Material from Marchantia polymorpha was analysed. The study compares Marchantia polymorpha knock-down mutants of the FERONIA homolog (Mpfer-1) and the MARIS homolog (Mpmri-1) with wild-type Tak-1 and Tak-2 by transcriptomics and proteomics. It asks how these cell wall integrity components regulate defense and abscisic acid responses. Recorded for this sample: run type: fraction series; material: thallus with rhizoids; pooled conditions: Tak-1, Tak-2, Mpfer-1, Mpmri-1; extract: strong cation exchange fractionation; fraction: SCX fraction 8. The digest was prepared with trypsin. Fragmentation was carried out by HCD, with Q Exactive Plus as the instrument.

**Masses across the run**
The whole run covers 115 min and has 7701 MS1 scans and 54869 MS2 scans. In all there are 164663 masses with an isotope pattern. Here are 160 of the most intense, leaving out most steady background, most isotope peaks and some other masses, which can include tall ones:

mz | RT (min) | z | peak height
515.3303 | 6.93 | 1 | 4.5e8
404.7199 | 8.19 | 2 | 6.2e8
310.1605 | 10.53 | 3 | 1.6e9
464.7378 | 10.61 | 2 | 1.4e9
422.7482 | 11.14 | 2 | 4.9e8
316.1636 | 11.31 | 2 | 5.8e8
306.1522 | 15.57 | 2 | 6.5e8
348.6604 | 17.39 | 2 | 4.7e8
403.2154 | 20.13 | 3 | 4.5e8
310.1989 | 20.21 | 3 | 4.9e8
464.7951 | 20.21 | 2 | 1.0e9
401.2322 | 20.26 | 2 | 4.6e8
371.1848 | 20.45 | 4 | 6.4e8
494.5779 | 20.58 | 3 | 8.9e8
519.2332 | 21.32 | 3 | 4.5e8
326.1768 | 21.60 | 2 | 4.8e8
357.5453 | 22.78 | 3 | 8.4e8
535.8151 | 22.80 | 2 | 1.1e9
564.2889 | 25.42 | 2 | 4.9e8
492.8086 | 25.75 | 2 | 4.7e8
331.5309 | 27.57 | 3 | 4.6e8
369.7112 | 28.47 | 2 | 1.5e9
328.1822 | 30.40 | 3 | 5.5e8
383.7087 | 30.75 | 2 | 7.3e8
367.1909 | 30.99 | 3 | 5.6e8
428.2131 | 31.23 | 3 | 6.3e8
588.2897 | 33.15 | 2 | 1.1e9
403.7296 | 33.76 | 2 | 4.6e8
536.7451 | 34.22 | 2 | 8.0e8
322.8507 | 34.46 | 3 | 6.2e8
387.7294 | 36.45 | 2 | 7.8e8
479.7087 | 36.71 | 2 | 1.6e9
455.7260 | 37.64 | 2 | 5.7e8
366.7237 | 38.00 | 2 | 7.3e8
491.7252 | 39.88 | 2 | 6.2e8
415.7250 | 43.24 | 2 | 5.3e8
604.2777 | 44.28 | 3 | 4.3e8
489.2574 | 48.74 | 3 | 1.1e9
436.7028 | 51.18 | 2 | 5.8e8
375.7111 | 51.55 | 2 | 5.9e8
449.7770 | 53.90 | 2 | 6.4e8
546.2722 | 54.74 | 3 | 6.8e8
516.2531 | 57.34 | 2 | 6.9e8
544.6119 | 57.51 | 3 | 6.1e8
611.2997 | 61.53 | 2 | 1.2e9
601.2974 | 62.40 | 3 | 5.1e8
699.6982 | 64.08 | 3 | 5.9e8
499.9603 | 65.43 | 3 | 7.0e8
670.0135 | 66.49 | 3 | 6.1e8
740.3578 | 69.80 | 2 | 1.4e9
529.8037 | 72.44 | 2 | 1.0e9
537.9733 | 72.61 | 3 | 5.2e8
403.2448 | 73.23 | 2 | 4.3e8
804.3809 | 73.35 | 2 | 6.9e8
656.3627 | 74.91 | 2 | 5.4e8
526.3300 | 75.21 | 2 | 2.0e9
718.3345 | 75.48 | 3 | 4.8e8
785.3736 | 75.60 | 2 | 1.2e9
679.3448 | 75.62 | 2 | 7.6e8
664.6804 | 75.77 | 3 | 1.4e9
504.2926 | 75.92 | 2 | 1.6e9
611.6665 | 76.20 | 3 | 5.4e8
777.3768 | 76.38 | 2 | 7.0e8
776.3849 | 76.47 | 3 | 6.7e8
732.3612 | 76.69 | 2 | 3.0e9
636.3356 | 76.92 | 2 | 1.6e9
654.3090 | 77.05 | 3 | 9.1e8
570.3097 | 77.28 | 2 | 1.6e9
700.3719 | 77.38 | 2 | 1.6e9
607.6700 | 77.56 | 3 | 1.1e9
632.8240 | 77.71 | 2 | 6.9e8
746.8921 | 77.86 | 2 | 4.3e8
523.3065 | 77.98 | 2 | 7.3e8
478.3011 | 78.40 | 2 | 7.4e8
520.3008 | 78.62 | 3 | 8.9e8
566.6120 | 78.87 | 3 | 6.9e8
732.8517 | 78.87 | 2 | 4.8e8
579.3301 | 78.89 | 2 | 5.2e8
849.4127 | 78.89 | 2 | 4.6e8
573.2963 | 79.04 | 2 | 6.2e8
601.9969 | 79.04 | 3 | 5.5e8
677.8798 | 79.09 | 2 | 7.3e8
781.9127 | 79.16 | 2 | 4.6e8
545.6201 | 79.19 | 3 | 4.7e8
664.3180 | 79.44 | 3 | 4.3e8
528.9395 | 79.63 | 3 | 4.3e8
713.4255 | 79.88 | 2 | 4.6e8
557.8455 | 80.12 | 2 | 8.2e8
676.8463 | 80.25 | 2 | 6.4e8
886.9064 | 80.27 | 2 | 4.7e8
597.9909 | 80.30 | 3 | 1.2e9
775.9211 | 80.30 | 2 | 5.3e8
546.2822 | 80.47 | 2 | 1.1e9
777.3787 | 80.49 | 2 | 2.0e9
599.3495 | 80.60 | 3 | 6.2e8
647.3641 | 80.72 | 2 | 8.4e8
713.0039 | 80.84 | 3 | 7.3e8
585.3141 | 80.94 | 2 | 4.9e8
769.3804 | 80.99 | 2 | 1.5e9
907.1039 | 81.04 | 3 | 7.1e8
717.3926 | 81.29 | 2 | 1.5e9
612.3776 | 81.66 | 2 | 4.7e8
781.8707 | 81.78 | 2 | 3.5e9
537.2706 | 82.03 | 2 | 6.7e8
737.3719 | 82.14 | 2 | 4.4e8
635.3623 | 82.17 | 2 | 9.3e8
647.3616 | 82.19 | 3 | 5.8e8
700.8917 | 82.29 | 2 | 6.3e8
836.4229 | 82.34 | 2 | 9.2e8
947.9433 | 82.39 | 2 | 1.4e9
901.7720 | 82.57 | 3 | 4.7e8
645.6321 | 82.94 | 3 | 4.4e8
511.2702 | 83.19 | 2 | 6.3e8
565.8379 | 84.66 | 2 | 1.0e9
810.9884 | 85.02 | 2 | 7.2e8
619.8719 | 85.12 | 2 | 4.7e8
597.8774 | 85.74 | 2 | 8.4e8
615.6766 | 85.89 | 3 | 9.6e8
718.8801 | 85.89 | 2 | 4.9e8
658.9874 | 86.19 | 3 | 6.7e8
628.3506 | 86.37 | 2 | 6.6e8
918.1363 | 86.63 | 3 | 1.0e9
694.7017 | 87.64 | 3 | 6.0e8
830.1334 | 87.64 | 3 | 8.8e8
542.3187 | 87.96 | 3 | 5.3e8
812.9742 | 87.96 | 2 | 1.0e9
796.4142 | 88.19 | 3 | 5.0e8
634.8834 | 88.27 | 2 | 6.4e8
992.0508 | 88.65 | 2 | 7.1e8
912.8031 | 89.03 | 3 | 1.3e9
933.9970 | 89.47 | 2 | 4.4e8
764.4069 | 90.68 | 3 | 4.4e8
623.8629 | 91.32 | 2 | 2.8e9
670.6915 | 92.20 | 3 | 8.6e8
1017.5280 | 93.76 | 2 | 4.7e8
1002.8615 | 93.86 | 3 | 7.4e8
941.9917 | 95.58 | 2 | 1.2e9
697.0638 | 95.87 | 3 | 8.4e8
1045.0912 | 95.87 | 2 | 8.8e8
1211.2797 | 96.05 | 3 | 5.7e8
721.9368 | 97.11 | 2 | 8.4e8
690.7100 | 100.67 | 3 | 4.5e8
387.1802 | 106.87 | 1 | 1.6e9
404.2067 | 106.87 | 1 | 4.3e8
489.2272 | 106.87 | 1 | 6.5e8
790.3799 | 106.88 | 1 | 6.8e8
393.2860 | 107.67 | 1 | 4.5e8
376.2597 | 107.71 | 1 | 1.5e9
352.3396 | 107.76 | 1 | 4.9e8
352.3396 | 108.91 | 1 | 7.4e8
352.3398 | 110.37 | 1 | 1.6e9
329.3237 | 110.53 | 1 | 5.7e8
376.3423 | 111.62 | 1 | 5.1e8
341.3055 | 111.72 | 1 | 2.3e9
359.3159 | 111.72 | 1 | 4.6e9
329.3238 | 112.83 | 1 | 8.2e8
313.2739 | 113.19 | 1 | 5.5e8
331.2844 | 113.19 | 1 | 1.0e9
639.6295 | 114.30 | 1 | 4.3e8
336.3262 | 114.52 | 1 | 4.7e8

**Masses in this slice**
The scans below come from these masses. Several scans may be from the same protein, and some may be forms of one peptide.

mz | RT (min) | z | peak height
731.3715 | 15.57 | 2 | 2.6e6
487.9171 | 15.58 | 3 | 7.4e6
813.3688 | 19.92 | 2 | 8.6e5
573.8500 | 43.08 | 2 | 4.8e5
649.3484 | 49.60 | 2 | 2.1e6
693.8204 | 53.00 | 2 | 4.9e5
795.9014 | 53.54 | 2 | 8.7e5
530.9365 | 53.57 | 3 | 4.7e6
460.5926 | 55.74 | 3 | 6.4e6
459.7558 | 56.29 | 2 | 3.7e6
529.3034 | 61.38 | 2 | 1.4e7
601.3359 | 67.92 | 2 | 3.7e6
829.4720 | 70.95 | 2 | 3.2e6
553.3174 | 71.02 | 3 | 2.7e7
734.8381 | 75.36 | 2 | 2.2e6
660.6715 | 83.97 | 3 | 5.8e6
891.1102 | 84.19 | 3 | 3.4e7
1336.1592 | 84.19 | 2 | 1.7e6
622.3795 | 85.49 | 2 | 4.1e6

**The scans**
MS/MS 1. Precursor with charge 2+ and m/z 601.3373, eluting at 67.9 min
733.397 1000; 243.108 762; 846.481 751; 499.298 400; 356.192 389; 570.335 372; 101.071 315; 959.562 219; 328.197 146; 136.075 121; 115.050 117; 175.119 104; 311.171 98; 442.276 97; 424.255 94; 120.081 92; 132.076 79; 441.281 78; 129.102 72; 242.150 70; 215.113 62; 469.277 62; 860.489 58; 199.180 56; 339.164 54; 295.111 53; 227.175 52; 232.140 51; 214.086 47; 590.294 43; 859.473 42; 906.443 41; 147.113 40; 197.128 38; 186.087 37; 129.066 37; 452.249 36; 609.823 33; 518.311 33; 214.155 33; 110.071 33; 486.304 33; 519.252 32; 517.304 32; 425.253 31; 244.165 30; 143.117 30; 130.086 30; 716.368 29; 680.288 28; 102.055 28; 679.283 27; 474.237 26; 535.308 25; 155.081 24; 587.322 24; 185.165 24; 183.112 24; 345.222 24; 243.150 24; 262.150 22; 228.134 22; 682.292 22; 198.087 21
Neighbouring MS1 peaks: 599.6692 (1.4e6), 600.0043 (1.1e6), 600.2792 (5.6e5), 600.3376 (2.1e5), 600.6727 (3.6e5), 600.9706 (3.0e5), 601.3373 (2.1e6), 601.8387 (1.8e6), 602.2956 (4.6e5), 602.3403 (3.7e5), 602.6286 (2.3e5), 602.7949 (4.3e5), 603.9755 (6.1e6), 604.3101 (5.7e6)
Sequences that fit:
1) GGQIIYAGPLGR - confident, 99%
From: ABC transporter domain-containing protein (Mp_4g06670, A0AAF6B743)
Ion assignments:
733.397,y(7)
243.108,b(3)
846.481,y(8)
499.298,y(5)
356.192,b(4)
570.335,y(6)
101.071,Q immonium
959.562,y(9)
328.197,y(3)-NH3
136.075,Y immonium
115.050,b(2)
175.119,y(1)
442.276,y(4)
441.281,a(5)
242.150,internal QI
215.113,a(3)
469.277,b(5)
199.180,internal II-CO
339.164,b(4)-NH3
227.175,internal II
232.140,y(2)
186.087,internal GQ
129.066,internal AG
452.249,b(5)-NH3
214.155,internal QI-CO
425.253,y(4)-NH3
716.368,y(7)-NH3
155.081,internal GP
345.222,y(3)

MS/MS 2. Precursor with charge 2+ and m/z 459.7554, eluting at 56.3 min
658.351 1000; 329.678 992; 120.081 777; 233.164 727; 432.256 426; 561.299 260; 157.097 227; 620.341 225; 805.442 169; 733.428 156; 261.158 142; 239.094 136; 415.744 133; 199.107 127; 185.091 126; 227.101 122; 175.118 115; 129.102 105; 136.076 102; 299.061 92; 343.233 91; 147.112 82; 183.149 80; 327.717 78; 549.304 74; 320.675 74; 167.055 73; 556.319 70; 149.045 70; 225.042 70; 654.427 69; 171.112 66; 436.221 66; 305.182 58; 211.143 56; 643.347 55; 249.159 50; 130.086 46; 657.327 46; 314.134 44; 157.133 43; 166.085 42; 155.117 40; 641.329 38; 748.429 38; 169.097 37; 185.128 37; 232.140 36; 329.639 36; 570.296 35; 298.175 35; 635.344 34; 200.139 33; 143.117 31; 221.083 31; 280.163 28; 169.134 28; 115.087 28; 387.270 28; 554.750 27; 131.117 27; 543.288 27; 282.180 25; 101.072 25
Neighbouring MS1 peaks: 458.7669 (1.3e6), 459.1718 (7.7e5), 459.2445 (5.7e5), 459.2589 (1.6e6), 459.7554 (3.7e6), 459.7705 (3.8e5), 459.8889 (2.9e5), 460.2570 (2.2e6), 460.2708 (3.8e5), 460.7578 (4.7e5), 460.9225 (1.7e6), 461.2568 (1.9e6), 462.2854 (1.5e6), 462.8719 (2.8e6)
Sequences that fit:
1) FLPESIGR - probable, 95%
From: Uncharacterized protein (AXG93_1335s1320, A0A176W693)
Ion assignments:
658.351,y(6)
329.678,y(6) 2+
120.081,F immonium
233.164,a(2)
432.256,y(4)
561.299,y(5)
261.158,b(2)
199.107,internal PE-CO
227.101,internal PE
175.118,y(1)
183.149,internal LP-CO
320.675,y(6)-H2O 2+
171.112,internal IG
211.143,internal LP
314.134,internal PES
641.329,y(6)-NH3
232.140,y(2)
143.117,internal IG-CO
543.288,y(5)-H2O

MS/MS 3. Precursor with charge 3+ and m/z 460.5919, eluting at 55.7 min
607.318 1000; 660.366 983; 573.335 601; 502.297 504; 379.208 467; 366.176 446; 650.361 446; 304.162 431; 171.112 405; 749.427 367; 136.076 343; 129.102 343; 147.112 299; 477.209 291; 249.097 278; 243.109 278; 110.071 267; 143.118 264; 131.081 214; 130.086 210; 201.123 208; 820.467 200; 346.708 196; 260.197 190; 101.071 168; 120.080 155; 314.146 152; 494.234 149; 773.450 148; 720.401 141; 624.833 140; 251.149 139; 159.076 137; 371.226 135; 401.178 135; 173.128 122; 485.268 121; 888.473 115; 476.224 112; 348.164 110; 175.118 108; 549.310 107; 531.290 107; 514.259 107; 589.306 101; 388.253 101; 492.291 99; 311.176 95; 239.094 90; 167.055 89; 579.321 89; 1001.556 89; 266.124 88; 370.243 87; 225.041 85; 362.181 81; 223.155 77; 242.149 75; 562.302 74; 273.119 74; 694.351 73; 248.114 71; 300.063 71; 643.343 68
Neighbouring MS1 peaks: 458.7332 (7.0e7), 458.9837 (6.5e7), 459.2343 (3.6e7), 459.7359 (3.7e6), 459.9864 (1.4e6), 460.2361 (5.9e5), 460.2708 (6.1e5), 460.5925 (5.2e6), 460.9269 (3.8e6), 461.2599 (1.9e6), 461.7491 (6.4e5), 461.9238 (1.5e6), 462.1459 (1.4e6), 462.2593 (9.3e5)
Sequences that fit:
1) IQHLDISANQLK - confident, 99%
From: Uncharacterized protein (AXG93_1335s1320, A0A176W693)
Ion assignments:
607.318,b(5)
660.366,y(6)
573.335,y(5)
502.297,y(4)
379.208,b(3)
366.176,internal HLD
304.162,b(5) 2+
129.102,y(1)-H2O
147.112,y(1)
243.109,internal NQ
110.071,H immonium
131.081,internal SA-CO
130.086,y(1)-NH3
201.123,internal IS
260.197,y(2)
101.071,Q immonium
314.146,internal ANQ
494.234,internal QHLD
773.450,y(7)
720.401,b(6)
624.833,y(11)-H2O 2+
251.149,internal HL
159.076,internal SA
371.226,y(3)-NH3
401.178,internal SANQ
173.128,internal IS-CO
485.268,y(4)-NH3
888.473,y(8)
589.306,b(5)-H2O
388.253,y(3)
492.291,b(4)
579.321,a(5)
1001.556,y(9)
266.124,internal QH
370.243,y(3)-H2O
362.181,b(3)-NH3
223.155,internal HL-CO
242.149,b(2)
273.119,internal SAN
643.343,y(6)-NH3

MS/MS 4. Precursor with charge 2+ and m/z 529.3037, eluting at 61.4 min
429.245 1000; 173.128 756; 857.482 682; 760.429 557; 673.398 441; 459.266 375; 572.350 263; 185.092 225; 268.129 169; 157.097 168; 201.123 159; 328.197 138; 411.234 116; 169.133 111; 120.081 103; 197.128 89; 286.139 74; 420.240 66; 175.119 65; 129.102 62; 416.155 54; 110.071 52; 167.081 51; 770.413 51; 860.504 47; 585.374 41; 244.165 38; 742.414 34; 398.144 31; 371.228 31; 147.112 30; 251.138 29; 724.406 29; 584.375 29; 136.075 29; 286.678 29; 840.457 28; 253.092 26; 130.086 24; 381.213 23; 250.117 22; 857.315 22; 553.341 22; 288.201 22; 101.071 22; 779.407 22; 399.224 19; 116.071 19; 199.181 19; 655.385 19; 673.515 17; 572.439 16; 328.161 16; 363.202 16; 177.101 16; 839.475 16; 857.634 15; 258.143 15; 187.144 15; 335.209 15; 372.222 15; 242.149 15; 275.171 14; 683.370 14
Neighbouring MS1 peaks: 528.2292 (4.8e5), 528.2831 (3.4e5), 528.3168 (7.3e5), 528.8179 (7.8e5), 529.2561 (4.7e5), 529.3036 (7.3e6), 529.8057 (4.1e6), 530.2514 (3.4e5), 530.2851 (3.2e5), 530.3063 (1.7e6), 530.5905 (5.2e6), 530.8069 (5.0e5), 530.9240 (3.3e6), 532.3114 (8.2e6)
Sequences that fit:
1) SLPSTIGNLR - confident, 99%
From: Uncharacterized protein (AXG93_1335s1320, A0A176W693)
Ion assignments:
429.245,y(8) 2+
173.128,a(2)
857.482,y(8)
760.429,y(7)
673.398,y(6)
459.266,y(4)
572.350,y(5)
185.092,internal PS
268.129,internal PST-H2O
157.097,internal PS-CO
201.123,b(2)
328.197,y(6)-H2O 2+
286.139,internal PST
420.240,y(8)-H2O 2+
175.119,y(1)
167.081,internal PS-H2O
742.414,y(7)-H2O
286.678,y(5) 2+
840.457,y(8)-NH3
288.201,y(2)
399.224,internal LPST
655.385,y(6)-H2O
839.475,y(8)-H2O

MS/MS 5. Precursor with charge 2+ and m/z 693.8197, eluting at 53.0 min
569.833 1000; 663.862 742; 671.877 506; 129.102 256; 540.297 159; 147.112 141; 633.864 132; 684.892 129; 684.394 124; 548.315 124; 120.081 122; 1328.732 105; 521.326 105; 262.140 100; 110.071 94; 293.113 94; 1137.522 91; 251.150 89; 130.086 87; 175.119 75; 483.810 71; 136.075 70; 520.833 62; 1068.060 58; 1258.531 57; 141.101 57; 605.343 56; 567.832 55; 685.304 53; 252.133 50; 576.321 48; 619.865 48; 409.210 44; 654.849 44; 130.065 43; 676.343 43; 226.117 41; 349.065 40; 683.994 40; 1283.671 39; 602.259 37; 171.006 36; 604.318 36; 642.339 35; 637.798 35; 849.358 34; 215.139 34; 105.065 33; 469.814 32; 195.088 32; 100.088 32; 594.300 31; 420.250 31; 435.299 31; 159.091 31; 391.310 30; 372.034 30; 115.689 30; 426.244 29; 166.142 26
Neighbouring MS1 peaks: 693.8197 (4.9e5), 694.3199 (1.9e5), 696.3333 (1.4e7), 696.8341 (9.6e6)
Sequences that fit:
1) KDQEQYWFDK - likely, 70%
2) something else - unlikely, 30%
From: ABC transporter domain-containing protein (Mp_4g06670, A0AAF6B743), if the peptide is right
Ion assignments:
129.102,y(1)-H2O
147.112,y(1)
120.081,F immonium
262.140,y(2)
130.086,y(1)-NH3
136.075,Y immonium
1258.531,y(9)
685.304,precursor-NH3 2+
409.210,y(3)
226.117,b(2)-H2O
159.091,W immonium

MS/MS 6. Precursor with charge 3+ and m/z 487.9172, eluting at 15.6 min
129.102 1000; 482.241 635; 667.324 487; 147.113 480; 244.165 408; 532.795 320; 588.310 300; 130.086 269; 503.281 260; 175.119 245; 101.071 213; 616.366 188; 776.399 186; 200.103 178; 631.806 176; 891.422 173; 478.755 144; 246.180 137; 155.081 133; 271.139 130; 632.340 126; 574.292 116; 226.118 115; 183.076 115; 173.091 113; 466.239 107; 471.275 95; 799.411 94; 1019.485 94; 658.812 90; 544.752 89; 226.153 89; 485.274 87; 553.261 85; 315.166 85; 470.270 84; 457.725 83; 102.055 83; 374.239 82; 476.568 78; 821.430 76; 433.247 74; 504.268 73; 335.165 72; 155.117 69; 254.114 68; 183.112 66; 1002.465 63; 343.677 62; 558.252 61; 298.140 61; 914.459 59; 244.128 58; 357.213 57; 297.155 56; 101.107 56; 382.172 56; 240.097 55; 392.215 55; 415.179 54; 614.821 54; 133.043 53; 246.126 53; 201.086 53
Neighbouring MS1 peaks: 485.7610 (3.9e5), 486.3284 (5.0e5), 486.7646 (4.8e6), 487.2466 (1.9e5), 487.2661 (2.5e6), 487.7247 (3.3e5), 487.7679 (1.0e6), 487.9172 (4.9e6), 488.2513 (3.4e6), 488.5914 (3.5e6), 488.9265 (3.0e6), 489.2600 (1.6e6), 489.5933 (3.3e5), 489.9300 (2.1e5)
Sequences that fit:
1) KADKQDC(+57.02)IEQVK - confident, 99%
From: Succinate--CoA ligase [ADP-forming] subunit beta, mitochondrial (AXG93_1923s1180, A0A176VDU7)
Ion assignments:
129.102,y(1)-H2O
482.241,precursor-NH3 3+
667.324,y(11) 2+
147.113,y(1)
130.086,y(1)-NH3
503.281,y(4)
101.071,Q immonium
616.366,y(5)
776.399,y(6)
631.806,y(10) 2+
891.422,y(7)
246.180,y(2)
574.292,y(9) 2+
1019.485,y(8)
658.812,y(11)-NH3 2+
544.752,b(9) 2+
485.274,y(4)-H2O
315.166,b(3)
102.055,E immonium
374.239,y(3)
335.165,b(6)-NH3 2+
183.112,b(2)-NH3
343.677,b(6) 2+
298.140,b(3)-NH3
244.128,internal DK
357.213,y(3)-NH3
297.155,b(3)-H2O
101.107,a(1)
415.179,b(7)-NH3 2+
133.043,C(cam) immonium

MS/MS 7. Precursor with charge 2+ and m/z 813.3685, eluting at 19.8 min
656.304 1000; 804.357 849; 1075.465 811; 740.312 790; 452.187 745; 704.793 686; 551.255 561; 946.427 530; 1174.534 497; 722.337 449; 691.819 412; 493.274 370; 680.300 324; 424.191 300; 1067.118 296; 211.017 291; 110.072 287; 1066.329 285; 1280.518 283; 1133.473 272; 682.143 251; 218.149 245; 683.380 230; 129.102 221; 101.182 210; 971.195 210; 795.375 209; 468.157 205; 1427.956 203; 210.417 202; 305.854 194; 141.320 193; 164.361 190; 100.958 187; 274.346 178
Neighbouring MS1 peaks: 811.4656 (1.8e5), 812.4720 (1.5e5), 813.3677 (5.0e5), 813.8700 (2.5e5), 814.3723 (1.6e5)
Sequences that fit:
1) GGEAHVESHGGDFQAK - confident, 99%
From: DUF4097 domain-containing protein (AXG93_154s1870, A0A176VJY2)
Ion assignments:
656.304,y(12) 2+
804.357,precursor-H2O 2+
1075.465,y(10)
740.312,b(15) 2+
452.187,b(5)
704.793,b(14) 2+
551.255,b(6)
946.427,y(9)
1174.534,y(11)
722.337,y(7)
691.819,y(13) 2+
493.274,y(4)
680.300,b(7)
424.191,a(5)
110.072,H immonium
1280.518,b(13)
1133.473,b(12)
218.149,y(2)
129.102,y(1)-H2O

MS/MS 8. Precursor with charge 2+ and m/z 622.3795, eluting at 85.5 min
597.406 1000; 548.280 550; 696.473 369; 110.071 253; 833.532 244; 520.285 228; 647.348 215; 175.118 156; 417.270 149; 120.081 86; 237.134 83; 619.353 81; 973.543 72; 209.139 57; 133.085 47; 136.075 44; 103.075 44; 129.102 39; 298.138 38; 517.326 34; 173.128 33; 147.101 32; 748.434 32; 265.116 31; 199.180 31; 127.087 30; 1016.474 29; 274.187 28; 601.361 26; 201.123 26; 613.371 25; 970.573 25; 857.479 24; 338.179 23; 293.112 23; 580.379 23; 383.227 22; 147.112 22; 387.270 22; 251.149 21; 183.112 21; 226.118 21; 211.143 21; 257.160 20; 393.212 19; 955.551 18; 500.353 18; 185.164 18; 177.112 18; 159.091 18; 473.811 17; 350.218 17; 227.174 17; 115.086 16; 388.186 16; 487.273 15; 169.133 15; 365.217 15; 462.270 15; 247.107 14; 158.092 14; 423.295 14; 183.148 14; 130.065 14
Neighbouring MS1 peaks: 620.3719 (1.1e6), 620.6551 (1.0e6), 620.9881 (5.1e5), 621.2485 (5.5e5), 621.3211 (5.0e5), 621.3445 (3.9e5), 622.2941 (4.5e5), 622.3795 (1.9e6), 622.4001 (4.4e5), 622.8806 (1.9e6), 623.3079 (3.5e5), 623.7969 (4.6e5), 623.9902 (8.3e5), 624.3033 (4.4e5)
Sequences that fit:
1) (-17.03)-QVSLHVPLIVR - confident, 99%
From: Succinate--CoA ligase [ADP-forming] subunit beta, mitochondrial (AXG93_1923s1180, A0A176VDU7)
Ion assignments:
597.406,y(5)
548.280,b(5)
696.473,y(6)
110.071,H immonium
833.532,y(7)
520.285,a(5)
647.348,b(6)
175.118,y(1)
417.270,y(7) 2+
237.134,internal HV
619.353,a(6)
209.139,internal HV-CO
298.138,b(3)
517.326,y(9) 2+
173.128,internal SL-CO
199.180,internal LI-CO
274.187,y(2)
201.123,internal SL
613.371,precursor-H2O 2+
970.573,b(9)
857.479,b(8)
338.179,internal SLH
580.379,y(5)-NH3
387.270,y(3)
251.149,internal LH
183.112,a(2)
211.143,internal PL
257.160,y(2)-NH3
393.212,b(4)-H2O
500.353,y(4)
473.811,y(8) 2+
350.218,internal LHV
227.174,internal LI
158.092,y(1)-NH3
423.295,internal VPLI
183.148,internal PL-CO

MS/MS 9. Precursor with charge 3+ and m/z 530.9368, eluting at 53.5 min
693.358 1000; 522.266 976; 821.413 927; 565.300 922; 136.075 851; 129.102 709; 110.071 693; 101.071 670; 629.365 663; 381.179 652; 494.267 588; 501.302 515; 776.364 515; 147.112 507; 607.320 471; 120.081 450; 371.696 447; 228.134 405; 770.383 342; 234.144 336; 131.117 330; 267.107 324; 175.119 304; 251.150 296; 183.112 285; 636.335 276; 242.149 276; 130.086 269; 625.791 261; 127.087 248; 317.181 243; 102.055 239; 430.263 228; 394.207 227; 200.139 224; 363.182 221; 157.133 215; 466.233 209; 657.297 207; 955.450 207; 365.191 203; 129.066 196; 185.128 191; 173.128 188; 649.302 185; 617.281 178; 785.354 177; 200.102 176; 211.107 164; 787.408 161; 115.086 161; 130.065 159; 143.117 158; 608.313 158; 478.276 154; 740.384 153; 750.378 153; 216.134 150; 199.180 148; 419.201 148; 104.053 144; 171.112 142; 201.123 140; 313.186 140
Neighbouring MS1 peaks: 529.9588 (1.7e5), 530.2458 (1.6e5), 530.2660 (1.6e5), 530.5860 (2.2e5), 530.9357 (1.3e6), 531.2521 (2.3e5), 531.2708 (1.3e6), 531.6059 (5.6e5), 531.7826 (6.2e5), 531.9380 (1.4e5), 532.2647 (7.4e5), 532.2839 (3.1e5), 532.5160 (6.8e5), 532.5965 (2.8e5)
Sequences that fit:
1) LNIHEYQGAALM(+15.99)SK - confident, 99%
From: Succinate--CoA ligase [ADP-forming] subunit beta, mitochondrial (AXG93_1923s1180, A0A176VDU7)
Ion assignments:
693.358,y(7)
821.413,y(8)
565.300,y(5)
136.075,Y immonium
129.102,y(1)-H2O
110.071,H immonium
101.071,Q immonium
381.179,y(3)
494.267,y(4)
501.302,y(5)-CH4SO
147.112,y(1)
607.320,b(5)
228.134,b(2)
770.383,b(6)
234.144,y(2)
267.107,internal HE
251.150,internal IH
636.335,y(6)
130.086,y(1)-NH3
625.791,y(11) 2+
317.181,y(3)-CH4SO
102.055,E immonium
430.263,y(4)-CH4SO
200.139,a(2)
157.133,internal AL-CO
955.450,b(8)
365.191,internal NIH
129.066,internal GA
185.128,internal AL
617.281,y(11)-NH3 2+
200.102,internal GAA
211.107,b(2)-NH3
478.276,b(4)
216.134,y(2)-H2O
104.053,M immonium
313.186,internal GAAL

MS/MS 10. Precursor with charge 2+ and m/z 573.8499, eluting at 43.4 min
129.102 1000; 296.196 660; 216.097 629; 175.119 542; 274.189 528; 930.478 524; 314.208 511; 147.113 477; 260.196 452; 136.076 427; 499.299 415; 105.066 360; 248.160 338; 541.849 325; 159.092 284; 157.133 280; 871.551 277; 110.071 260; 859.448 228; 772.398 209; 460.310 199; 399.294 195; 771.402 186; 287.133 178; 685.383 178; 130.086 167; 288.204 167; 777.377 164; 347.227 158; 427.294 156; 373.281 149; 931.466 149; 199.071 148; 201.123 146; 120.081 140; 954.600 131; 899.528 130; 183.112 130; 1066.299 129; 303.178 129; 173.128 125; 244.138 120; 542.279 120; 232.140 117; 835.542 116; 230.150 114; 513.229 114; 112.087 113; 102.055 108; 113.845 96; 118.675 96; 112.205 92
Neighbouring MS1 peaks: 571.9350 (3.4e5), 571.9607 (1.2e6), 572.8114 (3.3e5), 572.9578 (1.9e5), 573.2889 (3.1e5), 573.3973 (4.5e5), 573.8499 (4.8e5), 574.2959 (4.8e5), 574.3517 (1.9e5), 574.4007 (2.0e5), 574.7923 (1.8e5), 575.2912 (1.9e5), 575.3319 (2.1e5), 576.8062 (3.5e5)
Sequences that fit:
1) KM(+15.99)LGQILVTK - probable, 85%
2) something else - unlikely, 15%
From: Succinate--CoA ligase [ADP-forming] subunit beta, mitochondrial (AXG93_1923s1180, A0A176VDU7)
Ion assignments:
129.102,y(1)-H2O
147.113,y(1)
248.160,y(2)
541.849,precursor-CH4SO 2+
871.551,y(8)
460.310,y(4)
130.086,y(1)-NH3
347.227,y(3)
899.528,b(8)
230.150,y(2)-H2O
Probably mixed in: SQASSWPVAGR/2 at m/z 573.29, with y(1) 175.119, b(2) 216.097, y(2) 232.140, b(3) 287.133, y(3) 303.178, y(5) 499.299, y(9) 930.478

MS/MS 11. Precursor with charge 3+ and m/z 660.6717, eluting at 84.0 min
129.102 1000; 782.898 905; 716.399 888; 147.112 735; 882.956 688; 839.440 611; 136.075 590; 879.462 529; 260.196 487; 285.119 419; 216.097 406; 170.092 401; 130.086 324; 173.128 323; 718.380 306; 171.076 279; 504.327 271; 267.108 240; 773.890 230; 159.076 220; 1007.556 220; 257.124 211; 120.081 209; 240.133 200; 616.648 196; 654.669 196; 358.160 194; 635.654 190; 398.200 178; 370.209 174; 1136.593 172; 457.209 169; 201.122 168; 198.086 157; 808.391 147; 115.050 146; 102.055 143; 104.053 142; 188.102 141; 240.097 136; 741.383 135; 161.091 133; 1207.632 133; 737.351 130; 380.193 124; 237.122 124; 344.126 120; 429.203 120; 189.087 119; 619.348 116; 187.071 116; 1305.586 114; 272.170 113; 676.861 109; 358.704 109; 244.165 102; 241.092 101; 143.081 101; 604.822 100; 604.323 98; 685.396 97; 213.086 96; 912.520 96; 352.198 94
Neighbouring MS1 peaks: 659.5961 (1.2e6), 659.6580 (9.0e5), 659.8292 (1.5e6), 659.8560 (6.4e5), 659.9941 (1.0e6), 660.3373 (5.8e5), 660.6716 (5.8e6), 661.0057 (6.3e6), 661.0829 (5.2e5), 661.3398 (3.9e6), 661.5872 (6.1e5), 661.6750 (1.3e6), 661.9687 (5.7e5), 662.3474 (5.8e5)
Sequences that fit:
1) GGTSIEDLAEKYPDMIIK - confident, 99%
From: Succinate--CoA ligase [ADP-forming] subunit beta, mitochondrial (AXG93_1923s1180, A0A176VDU7)
Ion assignments:
129.102,y(1)-H2O
782.898,y(13) 2+
716.399,y(6)
147.112,y(1)
882.956,y(15) 2+
839.440,y(14) 2+
136.075,Y immonium
879.462,y(7)
260.196,y(2)
285.119,b(4)-H2O
216.097,b(3)
130.086,y(1)-NH3
173.128,internal SI-CO
718.380,y(12) 2+
171.076,internal TS-H2O
773.890,y(13)-H2O 2+
159.076,internal GT
1007.556,y(8)
654.669,precursor-H2O 3+
358.160,internal IED
398.200,b(5)-H2O
1136.593,y(9)
457.209,internal PDMI
201.122,internal SI
198.086,b(3)-H2O
115.050,b(2)
102.055,E immonium
104.053,M immonium
188.102,a(3)
161.091,internal TS-CO
1207.632,y(10)
344.126,internal PDM
189.087,internal TS
619.348,y(5)
358.704,y(6) 2+
604.822,y(10) 2+ iso1
604.323,y(10) 2+
213.086,internal PD

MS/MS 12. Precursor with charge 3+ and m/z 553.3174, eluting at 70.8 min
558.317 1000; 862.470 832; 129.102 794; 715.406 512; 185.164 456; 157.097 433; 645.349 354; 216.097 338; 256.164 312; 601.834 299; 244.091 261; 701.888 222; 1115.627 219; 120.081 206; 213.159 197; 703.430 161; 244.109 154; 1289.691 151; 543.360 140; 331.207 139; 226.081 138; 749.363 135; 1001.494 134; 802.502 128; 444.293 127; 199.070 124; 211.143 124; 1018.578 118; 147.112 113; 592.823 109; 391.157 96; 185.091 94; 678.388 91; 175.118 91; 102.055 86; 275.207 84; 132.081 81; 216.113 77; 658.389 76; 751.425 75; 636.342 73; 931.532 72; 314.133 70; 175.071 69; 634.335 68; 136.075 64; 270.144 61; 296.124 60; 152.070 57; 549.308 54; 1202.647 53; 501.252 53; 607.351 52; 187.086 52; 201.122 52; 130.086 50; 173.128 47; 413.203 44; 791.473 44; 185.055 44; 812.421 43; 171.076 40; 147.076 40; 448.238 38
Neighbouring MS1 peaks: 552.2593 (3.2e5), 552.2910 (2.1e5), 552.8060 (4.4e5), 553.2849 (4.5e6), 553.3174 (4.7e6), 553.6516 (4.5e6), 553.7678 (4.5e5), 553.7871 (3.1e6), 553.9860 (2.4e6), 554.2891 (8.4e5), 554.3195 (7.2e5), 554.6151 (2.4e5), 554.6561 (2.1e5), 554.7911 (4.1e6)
Sequences that fit:
1) GVVISSPSEVSEVIKK - confident, 99%
From: Succinate--CoA ligase [ADP-forming] subunit beta, mitochondrial (AXG93_1923s1180, A0A176VDU7)
Ion assignments:
558.317,y(10) 2+
129.102,a(2)
185.164,internal VI-CO
157.097,b(2)
645.349,y(12) 2+
256.164,b(3)
601.834,y(11) 2+
701.888,y(13) 2+
1115.627,y(10)
213.159,internal VI
703.430,y(6)
1289.691,y(12)
802.502,y(7)
1018.578,y(9)
147.112,y(1)
592.823,y(11)-H2O 2+
185.091,internal SP
102.055,E immonium
275.207,y(2)
751.425,y(14) 2+
636.342,y(12)-H2O 2+
314.133,internal PSE
175.071,internal SS
296.124,internal PSE-H2O
549.308,y(10)-H2O 2+
201.122,internal IS
130.086,y(1)-NH3
173.128,internal IS-CO
413.203,internal PSEV
147.076,internal SS-CO
Probably mixed in: NEFGDVIGVR/2 at m/z 553.29, with y(1) 175.118, b(2) 244.091, y(3) 331.207, b(3) 391.157, y(4) 444.293, y(5) 543.360, y(6) 658.389, y(7) 715.406, y(8) 862.470

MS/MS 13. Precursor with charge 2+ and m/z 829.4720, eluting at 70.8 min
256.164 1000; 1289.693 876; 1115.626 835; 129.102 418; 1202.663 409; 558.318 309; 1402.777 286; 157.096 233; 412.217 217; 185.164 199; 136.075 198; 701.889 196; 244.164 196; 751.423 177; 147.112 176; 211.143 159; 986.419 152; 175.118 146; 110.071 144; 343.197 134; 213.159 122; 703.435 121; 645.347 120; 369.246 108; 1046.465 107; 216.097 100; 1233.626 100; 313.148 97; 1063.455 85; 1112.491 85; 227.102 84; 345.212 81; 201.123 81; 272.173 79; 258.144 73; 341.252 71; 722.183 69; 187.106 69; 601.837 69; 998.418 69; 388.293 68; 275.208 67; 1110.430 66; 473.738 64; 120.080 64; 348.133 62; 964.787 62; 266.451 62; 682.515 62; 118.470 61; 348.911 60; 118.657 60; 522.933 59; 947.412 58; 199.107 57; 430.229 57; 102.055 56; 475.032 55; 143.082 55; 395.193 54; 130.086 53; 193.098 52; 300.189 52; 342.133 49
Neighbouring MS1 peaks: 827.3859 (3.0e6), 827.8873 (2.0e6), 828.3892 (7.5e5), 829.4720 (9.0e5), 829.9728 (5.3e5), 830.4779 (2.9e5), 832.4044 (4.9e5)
Same neutral mass as scan 12, in a different charge state and at about the same time. Recurring here: scan 12's y(6), y(10), y(10) 2+, y(11) 2+, y(12), y(12) 2+, y(13) 2+ and y(14) 2+.
Sequences that fit:
1) GVVISSPSEVSEVIKK - confident, 99%
From: Succinate--CoA ligase [ADP-forming] subunit beta, mitochondrial (AXG93_1923s1180, A0A176VDU7)
Ion assignments:
256.164,b(3)
1289.693,y(12)
1115.626,y(10)
129.102,a(2)
1202.663,y(11)
558.318,y(10) 2+
1402.777,y(13)
157.096,b(2)
185.164,internal VI-CO
701.889,y(13) 2+
751.423,y(14) 2+
147.112,y(1)
213.159,internal VI
703.435,y(6)
645.347,y(12) 2+
369.246,b(4)
201.123,internal IS
341.252,a(4)
187.106,internal VS
601.837,y(11) 2+
388.293,y(3)
275.208,y(2)
102.055,E immonium
130.086,y(1)-NH3
300.189,internal VIS

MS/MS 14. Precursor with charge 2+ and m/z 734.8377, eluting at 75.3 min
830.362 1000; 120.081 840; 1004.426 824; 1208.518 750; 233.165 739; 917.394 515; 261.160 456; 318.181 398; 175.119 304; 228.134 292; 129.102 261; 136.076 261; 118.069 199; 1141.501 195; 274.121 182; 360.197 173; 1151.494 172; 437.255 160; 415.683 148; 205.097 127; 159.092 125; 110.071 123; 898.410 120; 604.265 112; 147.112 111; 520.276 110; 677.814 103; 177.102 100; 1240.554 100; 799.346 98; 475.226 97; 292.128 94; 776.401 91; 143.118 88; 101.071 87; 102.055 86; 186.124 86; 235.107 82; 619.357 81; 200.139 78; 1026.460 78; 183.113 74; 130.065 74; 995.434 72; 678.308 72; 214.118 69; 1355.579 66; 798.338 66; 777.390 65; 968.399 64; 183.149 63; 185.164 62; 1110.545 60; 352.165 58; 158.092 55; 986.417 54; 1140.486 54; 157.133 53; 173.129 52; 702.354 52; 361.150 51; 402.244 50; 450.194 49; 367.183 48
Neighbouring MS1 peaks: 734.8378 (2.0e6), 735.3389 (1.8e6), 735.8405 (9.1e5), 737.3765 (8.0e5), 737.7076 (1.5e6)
Sequences that fit:
1) LFGFSSPEEDNAR - confident, 99%
From: ABC transporter domain-containing protein (Mp_4g06670, A0AAF6B743)
Ion assignments:
830.362,y(7)
120.081,F immonium
1004.426,y(9)
1208.518,y(11)
233.165,a(2)
917.394,y(8)
261.160,b(2)
318.181,b(3)
175.119,y(1)
360.197,y(3)
1151.494,y(10)
415.683,y(7) 2+
205.097,internal FG
604.265,y(5)
177.102,internal FG-CO
475.226,y(4)
292.128,internal GFS
102.055,E immonium
235.107,internal FS
1355.579,y(12)
352.165,internal FGF
158.092,y(1)-NH3
986.417,y(9)-H2O
450.194,y(8)-H2O 2+

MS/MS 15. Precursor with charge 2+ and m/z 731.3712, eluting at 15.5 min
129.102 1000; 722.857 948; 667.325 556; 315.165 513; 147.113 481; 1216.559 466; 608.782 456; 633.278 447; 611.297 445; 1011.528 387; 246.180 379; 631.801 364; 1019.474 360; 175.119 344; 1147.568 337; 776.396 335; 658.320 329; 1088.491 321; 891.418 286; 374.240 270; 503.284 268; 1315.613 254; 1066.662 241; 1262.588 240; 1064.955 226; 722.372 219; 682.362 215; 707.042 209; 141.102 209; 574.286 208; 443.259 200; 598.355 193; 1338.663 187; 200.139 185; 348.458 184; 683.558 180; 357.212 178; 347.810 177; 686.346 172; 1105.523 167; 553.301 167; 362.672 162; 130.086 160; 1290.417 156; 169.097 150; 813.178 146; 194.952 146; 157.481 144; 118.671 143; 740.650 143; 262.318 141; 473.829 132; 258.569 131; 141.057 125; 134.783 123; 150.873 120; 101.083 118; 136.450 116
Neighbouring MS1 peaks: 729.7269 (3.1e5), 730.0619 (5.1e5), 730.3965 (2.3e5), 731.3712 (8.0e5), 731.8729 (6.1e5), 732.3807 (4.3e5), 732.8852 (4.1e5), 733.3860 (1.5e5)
The same neutral mass as scan 6, in a different charge state and at about the same time. Shared peaks include scan 6's y(3), y(4), y(6), y(7), y(8), y(9) 2+, y(10) 2+ and y(11) 2+.
Sequences that fit:
1) KADKQDC(+57.02)IEQVK - confident, 99%
From: Succinate--CoA ligase [ADP-forming] subunit beta, mitochondrial (AXG93_1923s1180, A0A176VDU7)
Ion assignments:
129.102,y(1)-H2O
722.857,precursor-NH3 2+
667.325,y(11) 2+
315.165,b(3)
147.113,y(1)
1216.559,b(10)
608.782,b(10) 2+
246.180,y(2)
631.801,y(10) 2+
1019.474,y(8)
1147.568,y(9)
776.396,y(6)
658.320,b(11) 2+
1088.491,b(9)
891.418,y(7)
374.240,y(3)
503.284,y(4)
1315.613,b(11)
1262.588,y(10)
722.372,precursor-H2O 2+
574.286,y(9) 2+
443.259,b(4)
598.355,y(5)-H2O
200.139,b(2)
357.212,y(3)-NH3
686.346,b(6)
553.301,b(5)-H2O
130.086,y(1)-NH3

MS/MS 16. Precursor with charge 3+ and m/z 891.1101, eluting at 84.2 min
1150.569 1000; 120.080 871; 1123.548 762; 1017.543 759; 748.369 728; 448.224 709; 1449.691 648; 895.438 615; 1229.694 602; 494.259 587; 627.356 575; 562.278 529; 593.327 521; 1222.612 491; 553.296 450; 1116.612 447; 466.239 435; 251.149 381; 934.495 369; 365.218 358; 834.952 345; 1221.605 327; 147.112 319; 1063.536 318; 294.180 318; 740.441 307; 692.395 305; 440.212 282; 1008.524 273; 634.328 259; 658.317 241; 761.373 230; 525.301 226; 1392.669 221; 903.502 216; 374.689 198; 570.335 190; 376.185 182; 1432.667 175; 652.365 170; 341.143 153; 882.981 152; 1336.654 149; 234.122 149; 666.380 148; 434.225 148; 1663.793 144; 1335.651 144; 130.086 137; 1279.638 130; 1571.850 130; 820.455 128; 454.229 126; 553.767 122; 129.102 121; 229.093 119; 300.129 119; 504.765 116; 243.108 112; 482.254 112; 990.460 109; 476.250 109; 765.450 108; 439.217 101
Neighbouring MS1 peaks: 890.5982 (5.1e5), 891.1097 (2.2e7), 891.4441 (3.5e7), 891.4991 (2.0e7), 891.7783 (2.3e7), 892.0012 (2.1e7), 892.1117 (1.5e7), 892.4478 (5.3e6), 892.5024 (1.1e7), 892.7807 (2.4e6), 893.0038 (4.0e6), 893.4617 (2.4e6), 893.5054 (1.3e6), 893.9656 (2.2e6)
Sequences that fit:
1) LHGGTPANFLDVGGNASENQVVEAFK - confident, 99%
From: Succinate--CoA ligase [ADP-forming] subunit beta, mitochondrial (AXG93_1923s1180, A0A176VDU7)
Ion assignments:
1150.569,y(10)
120.080,F immonium
1123.548,b(11)
748.369,b(8)
448.224,b(9) 2+
1449.691,y(14)
895.438,b(9)
494.259,y(4)
562.278,b(11) 2+
593.327,y(5)
1222.612,b(12)
466.239,b(5)
251.149,b(2)
934.495,y(8)
365.218,y(3)
1221.605,y(11)
147.112,y(1)
1063.536,y(9)
294.180,y(2)
692.395,y(6)
1008.524,b(10)
634.328,b(7)
658.317,internal PANFLD
761.373,b(16) 2+
1392.669,y(13)
374.689,b(8) 2+
376.185,internal FLD
1432.667,y(14)-NH3
1336.654,b(14)
1663.793,y(16)
1335.651,y(12)
130.086,y(1)-NH3
1279.638,b(13)
820.455,y(7)
553.767,b(11)-NH3 2+
129.102,y(1)-H2O
229.093,internal GGN
300.129,internal GGNA
504.765,b(10) 2+
243.108,internal NQ
990.460,b(20) 2+
476.250,y(4)-H2O
439.217,b(9)-H2O 2+
Probably mixed in: IPENVLVNYIGPAQVR/2 at m/z 891.50, with b(4) 454.229, b(5) 553.296, y(5) 570.335, y(6) 627.356, b(6) 666.380, y(7) 740.441, b(7) 765.450, y(8) 903.502, y(9) 1017.543, y(10) 1116.612, y(11) 1229.694, y(14) 1571.850

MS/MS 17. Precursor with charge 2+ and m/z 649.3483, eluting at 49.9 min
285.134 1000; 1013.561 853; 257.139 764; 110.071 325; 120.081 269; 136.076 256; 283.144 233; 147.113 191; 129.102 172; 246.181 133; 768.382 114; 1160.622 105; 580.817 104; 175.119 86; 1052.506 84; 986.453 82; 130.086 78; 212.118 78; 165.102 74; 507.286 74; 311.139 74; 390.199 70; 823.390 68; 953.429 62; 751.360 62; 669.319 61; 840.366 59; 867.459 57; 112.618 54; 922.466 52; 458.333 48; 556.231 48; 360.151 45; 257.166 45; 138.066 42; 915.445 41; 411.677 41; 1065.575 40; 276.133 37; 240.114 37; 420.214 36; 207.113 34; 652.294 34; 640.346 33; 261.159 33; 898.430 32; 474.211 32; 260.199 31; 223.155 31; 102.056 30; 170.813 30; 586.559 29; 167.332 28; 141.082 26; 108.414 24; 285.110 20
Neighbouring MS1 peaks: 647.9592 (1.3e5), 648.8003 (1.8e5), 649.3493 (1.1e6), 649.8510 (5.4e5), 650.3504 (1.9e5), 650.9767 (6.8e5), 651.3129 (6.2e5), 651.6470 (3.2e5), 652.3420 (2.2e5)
Sequences that fit:
1) HFPNNTELVVK - confident, 99%
From: Succinate--CoA ligase [ADP-forming] subunit beta, mitochondrial (AXG93_1923s1180, A0A176VDU7)
Ion assignments:
285.134,b(2)
1013.561,y(9)
257.139,a(2)
110.071,H immonium
120.081,F immonium
147.113,y(1)
129.102,y(1)-H2O
246.181,y(2)
1160.622,y(10)
580.817,y(10) 2+
1052.506,b(9)
130.086,y(1)-NH3
507.286,y(9) 2+
669.319,internal PNNTEL
840.366,b(7)
458.333,y(4)
411.677,b(7)-H2O 2+
640.346,precursor-H2O 2+
102.056,E immonium

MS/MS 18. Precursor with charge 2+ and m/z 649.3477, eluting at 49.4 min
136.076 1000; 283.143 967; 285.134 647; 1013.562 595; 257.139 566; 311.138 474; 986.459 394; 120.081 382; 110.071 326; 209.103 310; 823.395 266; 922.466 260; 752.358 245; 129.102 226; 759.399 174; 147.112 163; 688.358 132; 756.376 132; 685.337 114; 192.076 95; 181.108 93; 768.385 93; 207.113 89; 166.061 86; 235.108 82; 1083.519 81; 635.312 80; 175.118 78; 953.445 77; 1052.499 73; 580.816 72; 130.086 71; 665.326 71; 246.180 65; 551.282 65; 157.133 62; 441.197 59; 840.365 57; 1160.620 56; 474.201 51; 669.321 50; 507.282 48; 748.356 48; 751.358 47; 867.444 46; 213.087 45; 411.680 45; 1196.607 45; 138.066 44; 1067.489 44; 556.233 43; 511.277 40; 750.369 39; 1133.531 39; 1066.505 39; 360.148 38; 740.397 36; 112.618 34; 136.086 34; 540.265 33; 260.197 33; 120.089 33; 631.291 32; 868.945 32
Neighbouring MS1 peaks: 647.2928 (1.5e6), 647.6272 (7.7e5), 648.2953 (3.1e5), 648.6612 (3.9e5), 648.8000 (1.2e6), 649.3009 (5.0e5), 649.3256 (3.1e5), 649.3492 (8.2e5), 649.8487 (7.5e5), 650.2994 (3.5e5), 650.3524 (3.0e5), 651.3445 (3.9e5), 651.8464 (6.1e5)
The same precursor as scan 17. The peaks in common include that scan's b(7), b(9), y(1), y(2), y(9), y(9) 2+, y(10) and y(10) 2+.
Sequences that fit:
1) HFPNNTELVVK - confident, 99%
From: Succinate--CoA ligase [ADP-forming] subunit beta, mitochondrial (AXG93_1923s1180, A0A176VDU7)
Ion assignments:
285.134,b(2)
1013.562,y(9)
257.139,a(2)
120.081,F immonium
110.071,H immonium
129.102,y(1)-H2O
147.112,y(1)
953.445,b(8)
1052.499,b(9)
580.816,y(10) 2+
130.086,y(1)-NH3
246.180,y(2)
840.365,b(7)
1160.620,y(10)
669.321,internal PNNTEL
507.282,y(9) 2+
411.680,b(7)-H2O 2+
556.233,internal PNNTE
Probably mixed in: YFYASNSGM(+15.99)LK/2 at m/z 648.80, with y(2) 260.197, b(2) 311.138, b(3) 474.201, y(5) 551.282, y(6) 665.326, y(7) 752.358, y(8) 823.395, y(9) 986.459, y(10) 1133.531

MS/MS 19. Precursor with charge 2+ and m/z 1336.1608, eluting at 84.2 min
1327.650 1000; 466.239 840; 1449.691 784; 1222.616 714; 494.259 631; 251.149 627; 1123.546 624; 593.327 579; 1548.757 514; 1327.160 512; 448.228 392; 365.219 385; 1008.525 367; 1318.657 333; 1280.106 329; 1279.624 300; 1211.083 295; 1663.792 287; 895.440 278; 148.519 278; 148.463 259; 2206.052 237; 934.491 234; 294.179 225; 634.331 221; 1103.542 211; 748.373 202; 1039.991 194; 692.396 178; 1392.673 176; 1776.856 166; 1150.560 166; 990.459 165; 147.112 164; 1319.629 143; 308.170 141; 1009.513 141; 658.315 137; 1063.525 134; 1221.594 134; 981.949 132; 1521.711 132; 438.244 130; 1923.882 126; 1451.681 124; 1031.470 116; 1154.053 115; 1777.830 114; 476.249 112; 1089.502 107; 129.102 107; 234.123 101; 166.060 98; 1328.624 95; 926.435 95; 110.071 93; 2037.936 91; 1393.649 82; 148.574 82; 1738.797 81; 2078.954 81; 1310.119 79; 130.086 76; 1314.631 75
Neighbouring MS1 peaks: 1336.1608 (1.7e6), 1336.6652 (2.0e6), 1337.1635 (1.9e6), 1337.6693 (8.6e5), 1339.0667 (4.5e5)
The same neutral mass as scan 16, in a different charge state and at about the same time. The peaks in common include that scan's y(6), y(8), y(9), y(10), y(11), y(13), y(14) and y(16).
Sequences that fit:
1) LHGGTPANFLDVGGNASENQVVEAFK - confident, 99%
From: Succinate--CoA ligase [ADP-forming] subunit beta, mitochondrial (AXG93_1923s1180, A0A176VDU7)
Ion assignments:
1327.650,precursor-NH3 2+
466.239,b(5)
1449.691,y(14)
1222.616,b(12)
494.259,y(4)
251.149,b(2)
1123.546,b(11)
593.327,y(5)
1548.757,y(15)
1327.160,precursor-H2O 2+
448.228,b(5)-H2O
365.219,y(3)
1008.525,b(10)
1318.657,b(14)-H2O
1279.624,b(13)
1211.083,y(24) 2+
1663.792,y(16)
895.440,b(9)
2206.052,y(21)
934.491,y(8)
294.179,y(2)
634.331,b(7)
1103.542,y(21) 2+
748.373,b(8)
1039.991,b(21) 2+
692.396,y(6)
1392.673,y(13)
1776.856,y(17)
1150.560,y(10)
990.459,b(20) 2+
147.112,y(1)
1319.629,b(14)-NH3
308.170,b(3)
658.315,internal PANFLD
1063.525,y(9)
1221.594,y(11)
981.949,b(20)-NH3 2+
438.244,a(5)
1031.470,b(21)-NH3 2+
1154.053,b(23) 2+
476.249,y(4)-H2O
129.102,y(1)-H2O
926.435,b(19) 2+
110.071,H immonium
2078.954,b(21)
130.086,y(1)-NH3

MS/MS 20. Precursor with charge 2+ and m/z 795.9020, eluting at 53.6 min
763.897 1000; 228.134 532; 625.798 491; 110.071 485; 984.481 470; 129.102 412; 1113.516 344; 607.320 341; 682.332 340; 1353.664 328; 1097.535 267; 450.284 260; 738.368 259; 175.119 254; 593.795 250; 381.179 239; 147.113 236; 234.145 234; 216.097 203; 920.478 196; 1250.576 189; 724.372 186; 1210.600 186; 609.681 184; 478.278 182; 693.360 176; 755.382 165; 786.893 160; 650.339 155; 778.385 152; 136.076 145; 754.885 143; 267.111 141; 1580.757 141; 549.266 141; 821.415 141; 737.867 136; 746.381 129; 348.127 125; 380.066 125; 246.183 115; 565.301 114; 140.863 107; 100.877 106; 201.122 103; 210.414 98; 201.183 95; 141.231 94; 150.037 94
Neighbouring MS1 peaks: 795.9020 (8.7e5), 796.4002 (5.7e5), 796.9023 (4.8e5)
Same neutral mass as scan 9, in a different charge state and at about the same time. Shared peaks include scan 9's b(5), y(1), y(2), y(3), y(5), y(7), y(8) and y(11) 2+.
Sequences that fit:
1) LNIHEYQGAALM(+15.99)SK - confident, 99%
From: Succinate--CoA ligase [ADP-forming] subunit beta, mitochondrial (AXG93_1923s1180, A0A176VDU7)
Ion assignments:
763.897,precursor-CH4SO 2+
228.134,b(2)
625.798,y(11) 2+
110.071,H immonium
984.481,y(9)
129.102,y(1)-H2O
1113.516,y(10)
607.320,b(5)
682.332,y(12) 2+
1097.535,b(10)
450.284,a(4)
593.795,y(11)-CH4SO 2+
381.179,y(3)
147.113,y(1)
234.145,y(2)
920.478,y(9)-CH4SO
1250.576,y(11)
478.278,b(4)
693.360,y(7)
786.893,precursor-H2O 2+
650.339,y(12)-CH4SO 2+
136.076,Y immonium
549.266,b(10) 2+
821.415,y(8)
565.301,y(5)

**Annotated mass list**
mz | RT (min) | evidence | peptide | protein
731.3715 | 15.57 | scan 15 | KADKQDC(+57.02)IEQVK | Succinate--CoA ligase [ADP-forming] subunit beta, mitochondrial (A0A176VDU7)
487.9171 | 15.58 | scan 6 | KADKQDC(+57.02)IEQVK | Succinate--CoA ligase [ADP-forming] subunit beta, mitochondrial (A0A176VDU7)
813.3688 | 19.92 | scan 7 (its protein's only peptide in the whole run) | GGEAHVESHGGDFQAK | DUF4097 domain-containing protein (A0A176VJY2) (rests on one peptide)
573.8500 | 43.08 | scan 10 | KM(+15.99)LGQILVTK | Succinate--CoA ligase [ADP-forming] subunit beta, mitochondrial (A0A176VDU7)
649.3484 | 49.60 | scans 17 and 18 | HFPNNTELVVK | Succinate--CoA ligase [ADP-forming] subunit beta, mitochondrial (A0A176VDU7)
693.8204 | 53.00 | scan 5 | KDQEQYWFDK (uncertain) | ABC transporter domain-containing protein (A0AAF6B743), if the peptide is right
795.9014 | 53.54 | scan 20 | LNIHEYQGAALM(+15.99)SK | Succinate--CoA ligase [ADP-forming] subunit beta, mitochondrial (A0A176VDU7)
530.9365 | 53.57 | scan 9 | LNIHEYQGAALM(+15.99)SK | Succinate--CoA ligase [ADP-forming] subunit beta, mitochondrial (A0A176VDU7)
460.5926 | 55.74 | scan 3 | IQHLDISANQLK | Uncharacterized protein (A0A176W693)
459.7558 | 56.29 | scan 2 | FLPESIGR | Uncharacterized protein (A0A176W693)
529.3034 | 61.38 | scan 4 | SLPSTIGNLR | Uncharacterized protein (A0A176W693)
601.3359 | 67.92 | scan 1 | GGQIIYAGPLGR | ABC transporter domain-containing protein (A0AAF6B743)
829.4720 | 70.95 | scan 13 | GVVISSPSEVSEVIKK | Succinate--CoA ligase [ADP-forming] subunit beta, mitochondrial (A0A176VDU7)
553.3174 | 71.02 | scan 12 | GVVISSPSEVSEVIKK | Succinate--CoA ligase [ADP-forming] subunit beta, mitochondrial (A0A176VDU7)
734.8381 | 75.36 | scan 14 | LFGFSSPEEDNAR | ABC transporter domain-containing protein (A0AAF6B743)
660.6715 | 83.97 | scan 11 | GGTSIEDLAEKYPDMIIK | Succinate--CoA ligase [ADP-forming] subunit beta, mitochondrial (A0A176VDU7)
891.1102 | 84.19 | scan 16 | LHGGTPANFLDVGGNASENQVVEAFK | Succinate--CoA ligase [ADP-forming] subunit beta, mitochondrial (A0A176VDU7)
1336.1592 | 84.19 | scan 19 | LHGGTPANFLDVGGNASENQVVEAFK | Succinate--CoA ligase [ADP-forming] subunit beta, mitochondrial (A0A176VDU7)
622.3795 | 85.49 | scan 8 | (-17.03)-QVSLHVPLIVR | Succinate--CoA ligase [ADP-forming] subunit beta, mitochondrial (A0A176VDU7)

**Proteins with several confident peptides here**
- Scans 1 and 14: 2 peptides of ABC transporter domain-containing protein (Mp_4g06670, A0AAF6B743). These scans cover residues 110-122 and 1128-1139 of its 1501 residues. Scan 5 may belong here too.
- Scans 2, 3 and 4: 3 peptides of Uncharacterized protein (AXG93_1335s1320, A0A176W693). These scans cover residues 208-227 and 290-299 of its 464 residues.
- Scans 6, 8, 9, 10, 11, 12, 13, 15, 16, 17, 18, 19 and 20: 8 peptides of Succinate--CoA ligase [ADP-forming] subunit beta, mitochondrial (AXG93_1923s1180, A0A176VDU7). These scans cover residues 43-56, 64-90, 125-134, 179-196, 221-232, 328-353 and 388-398 of its 491 residues.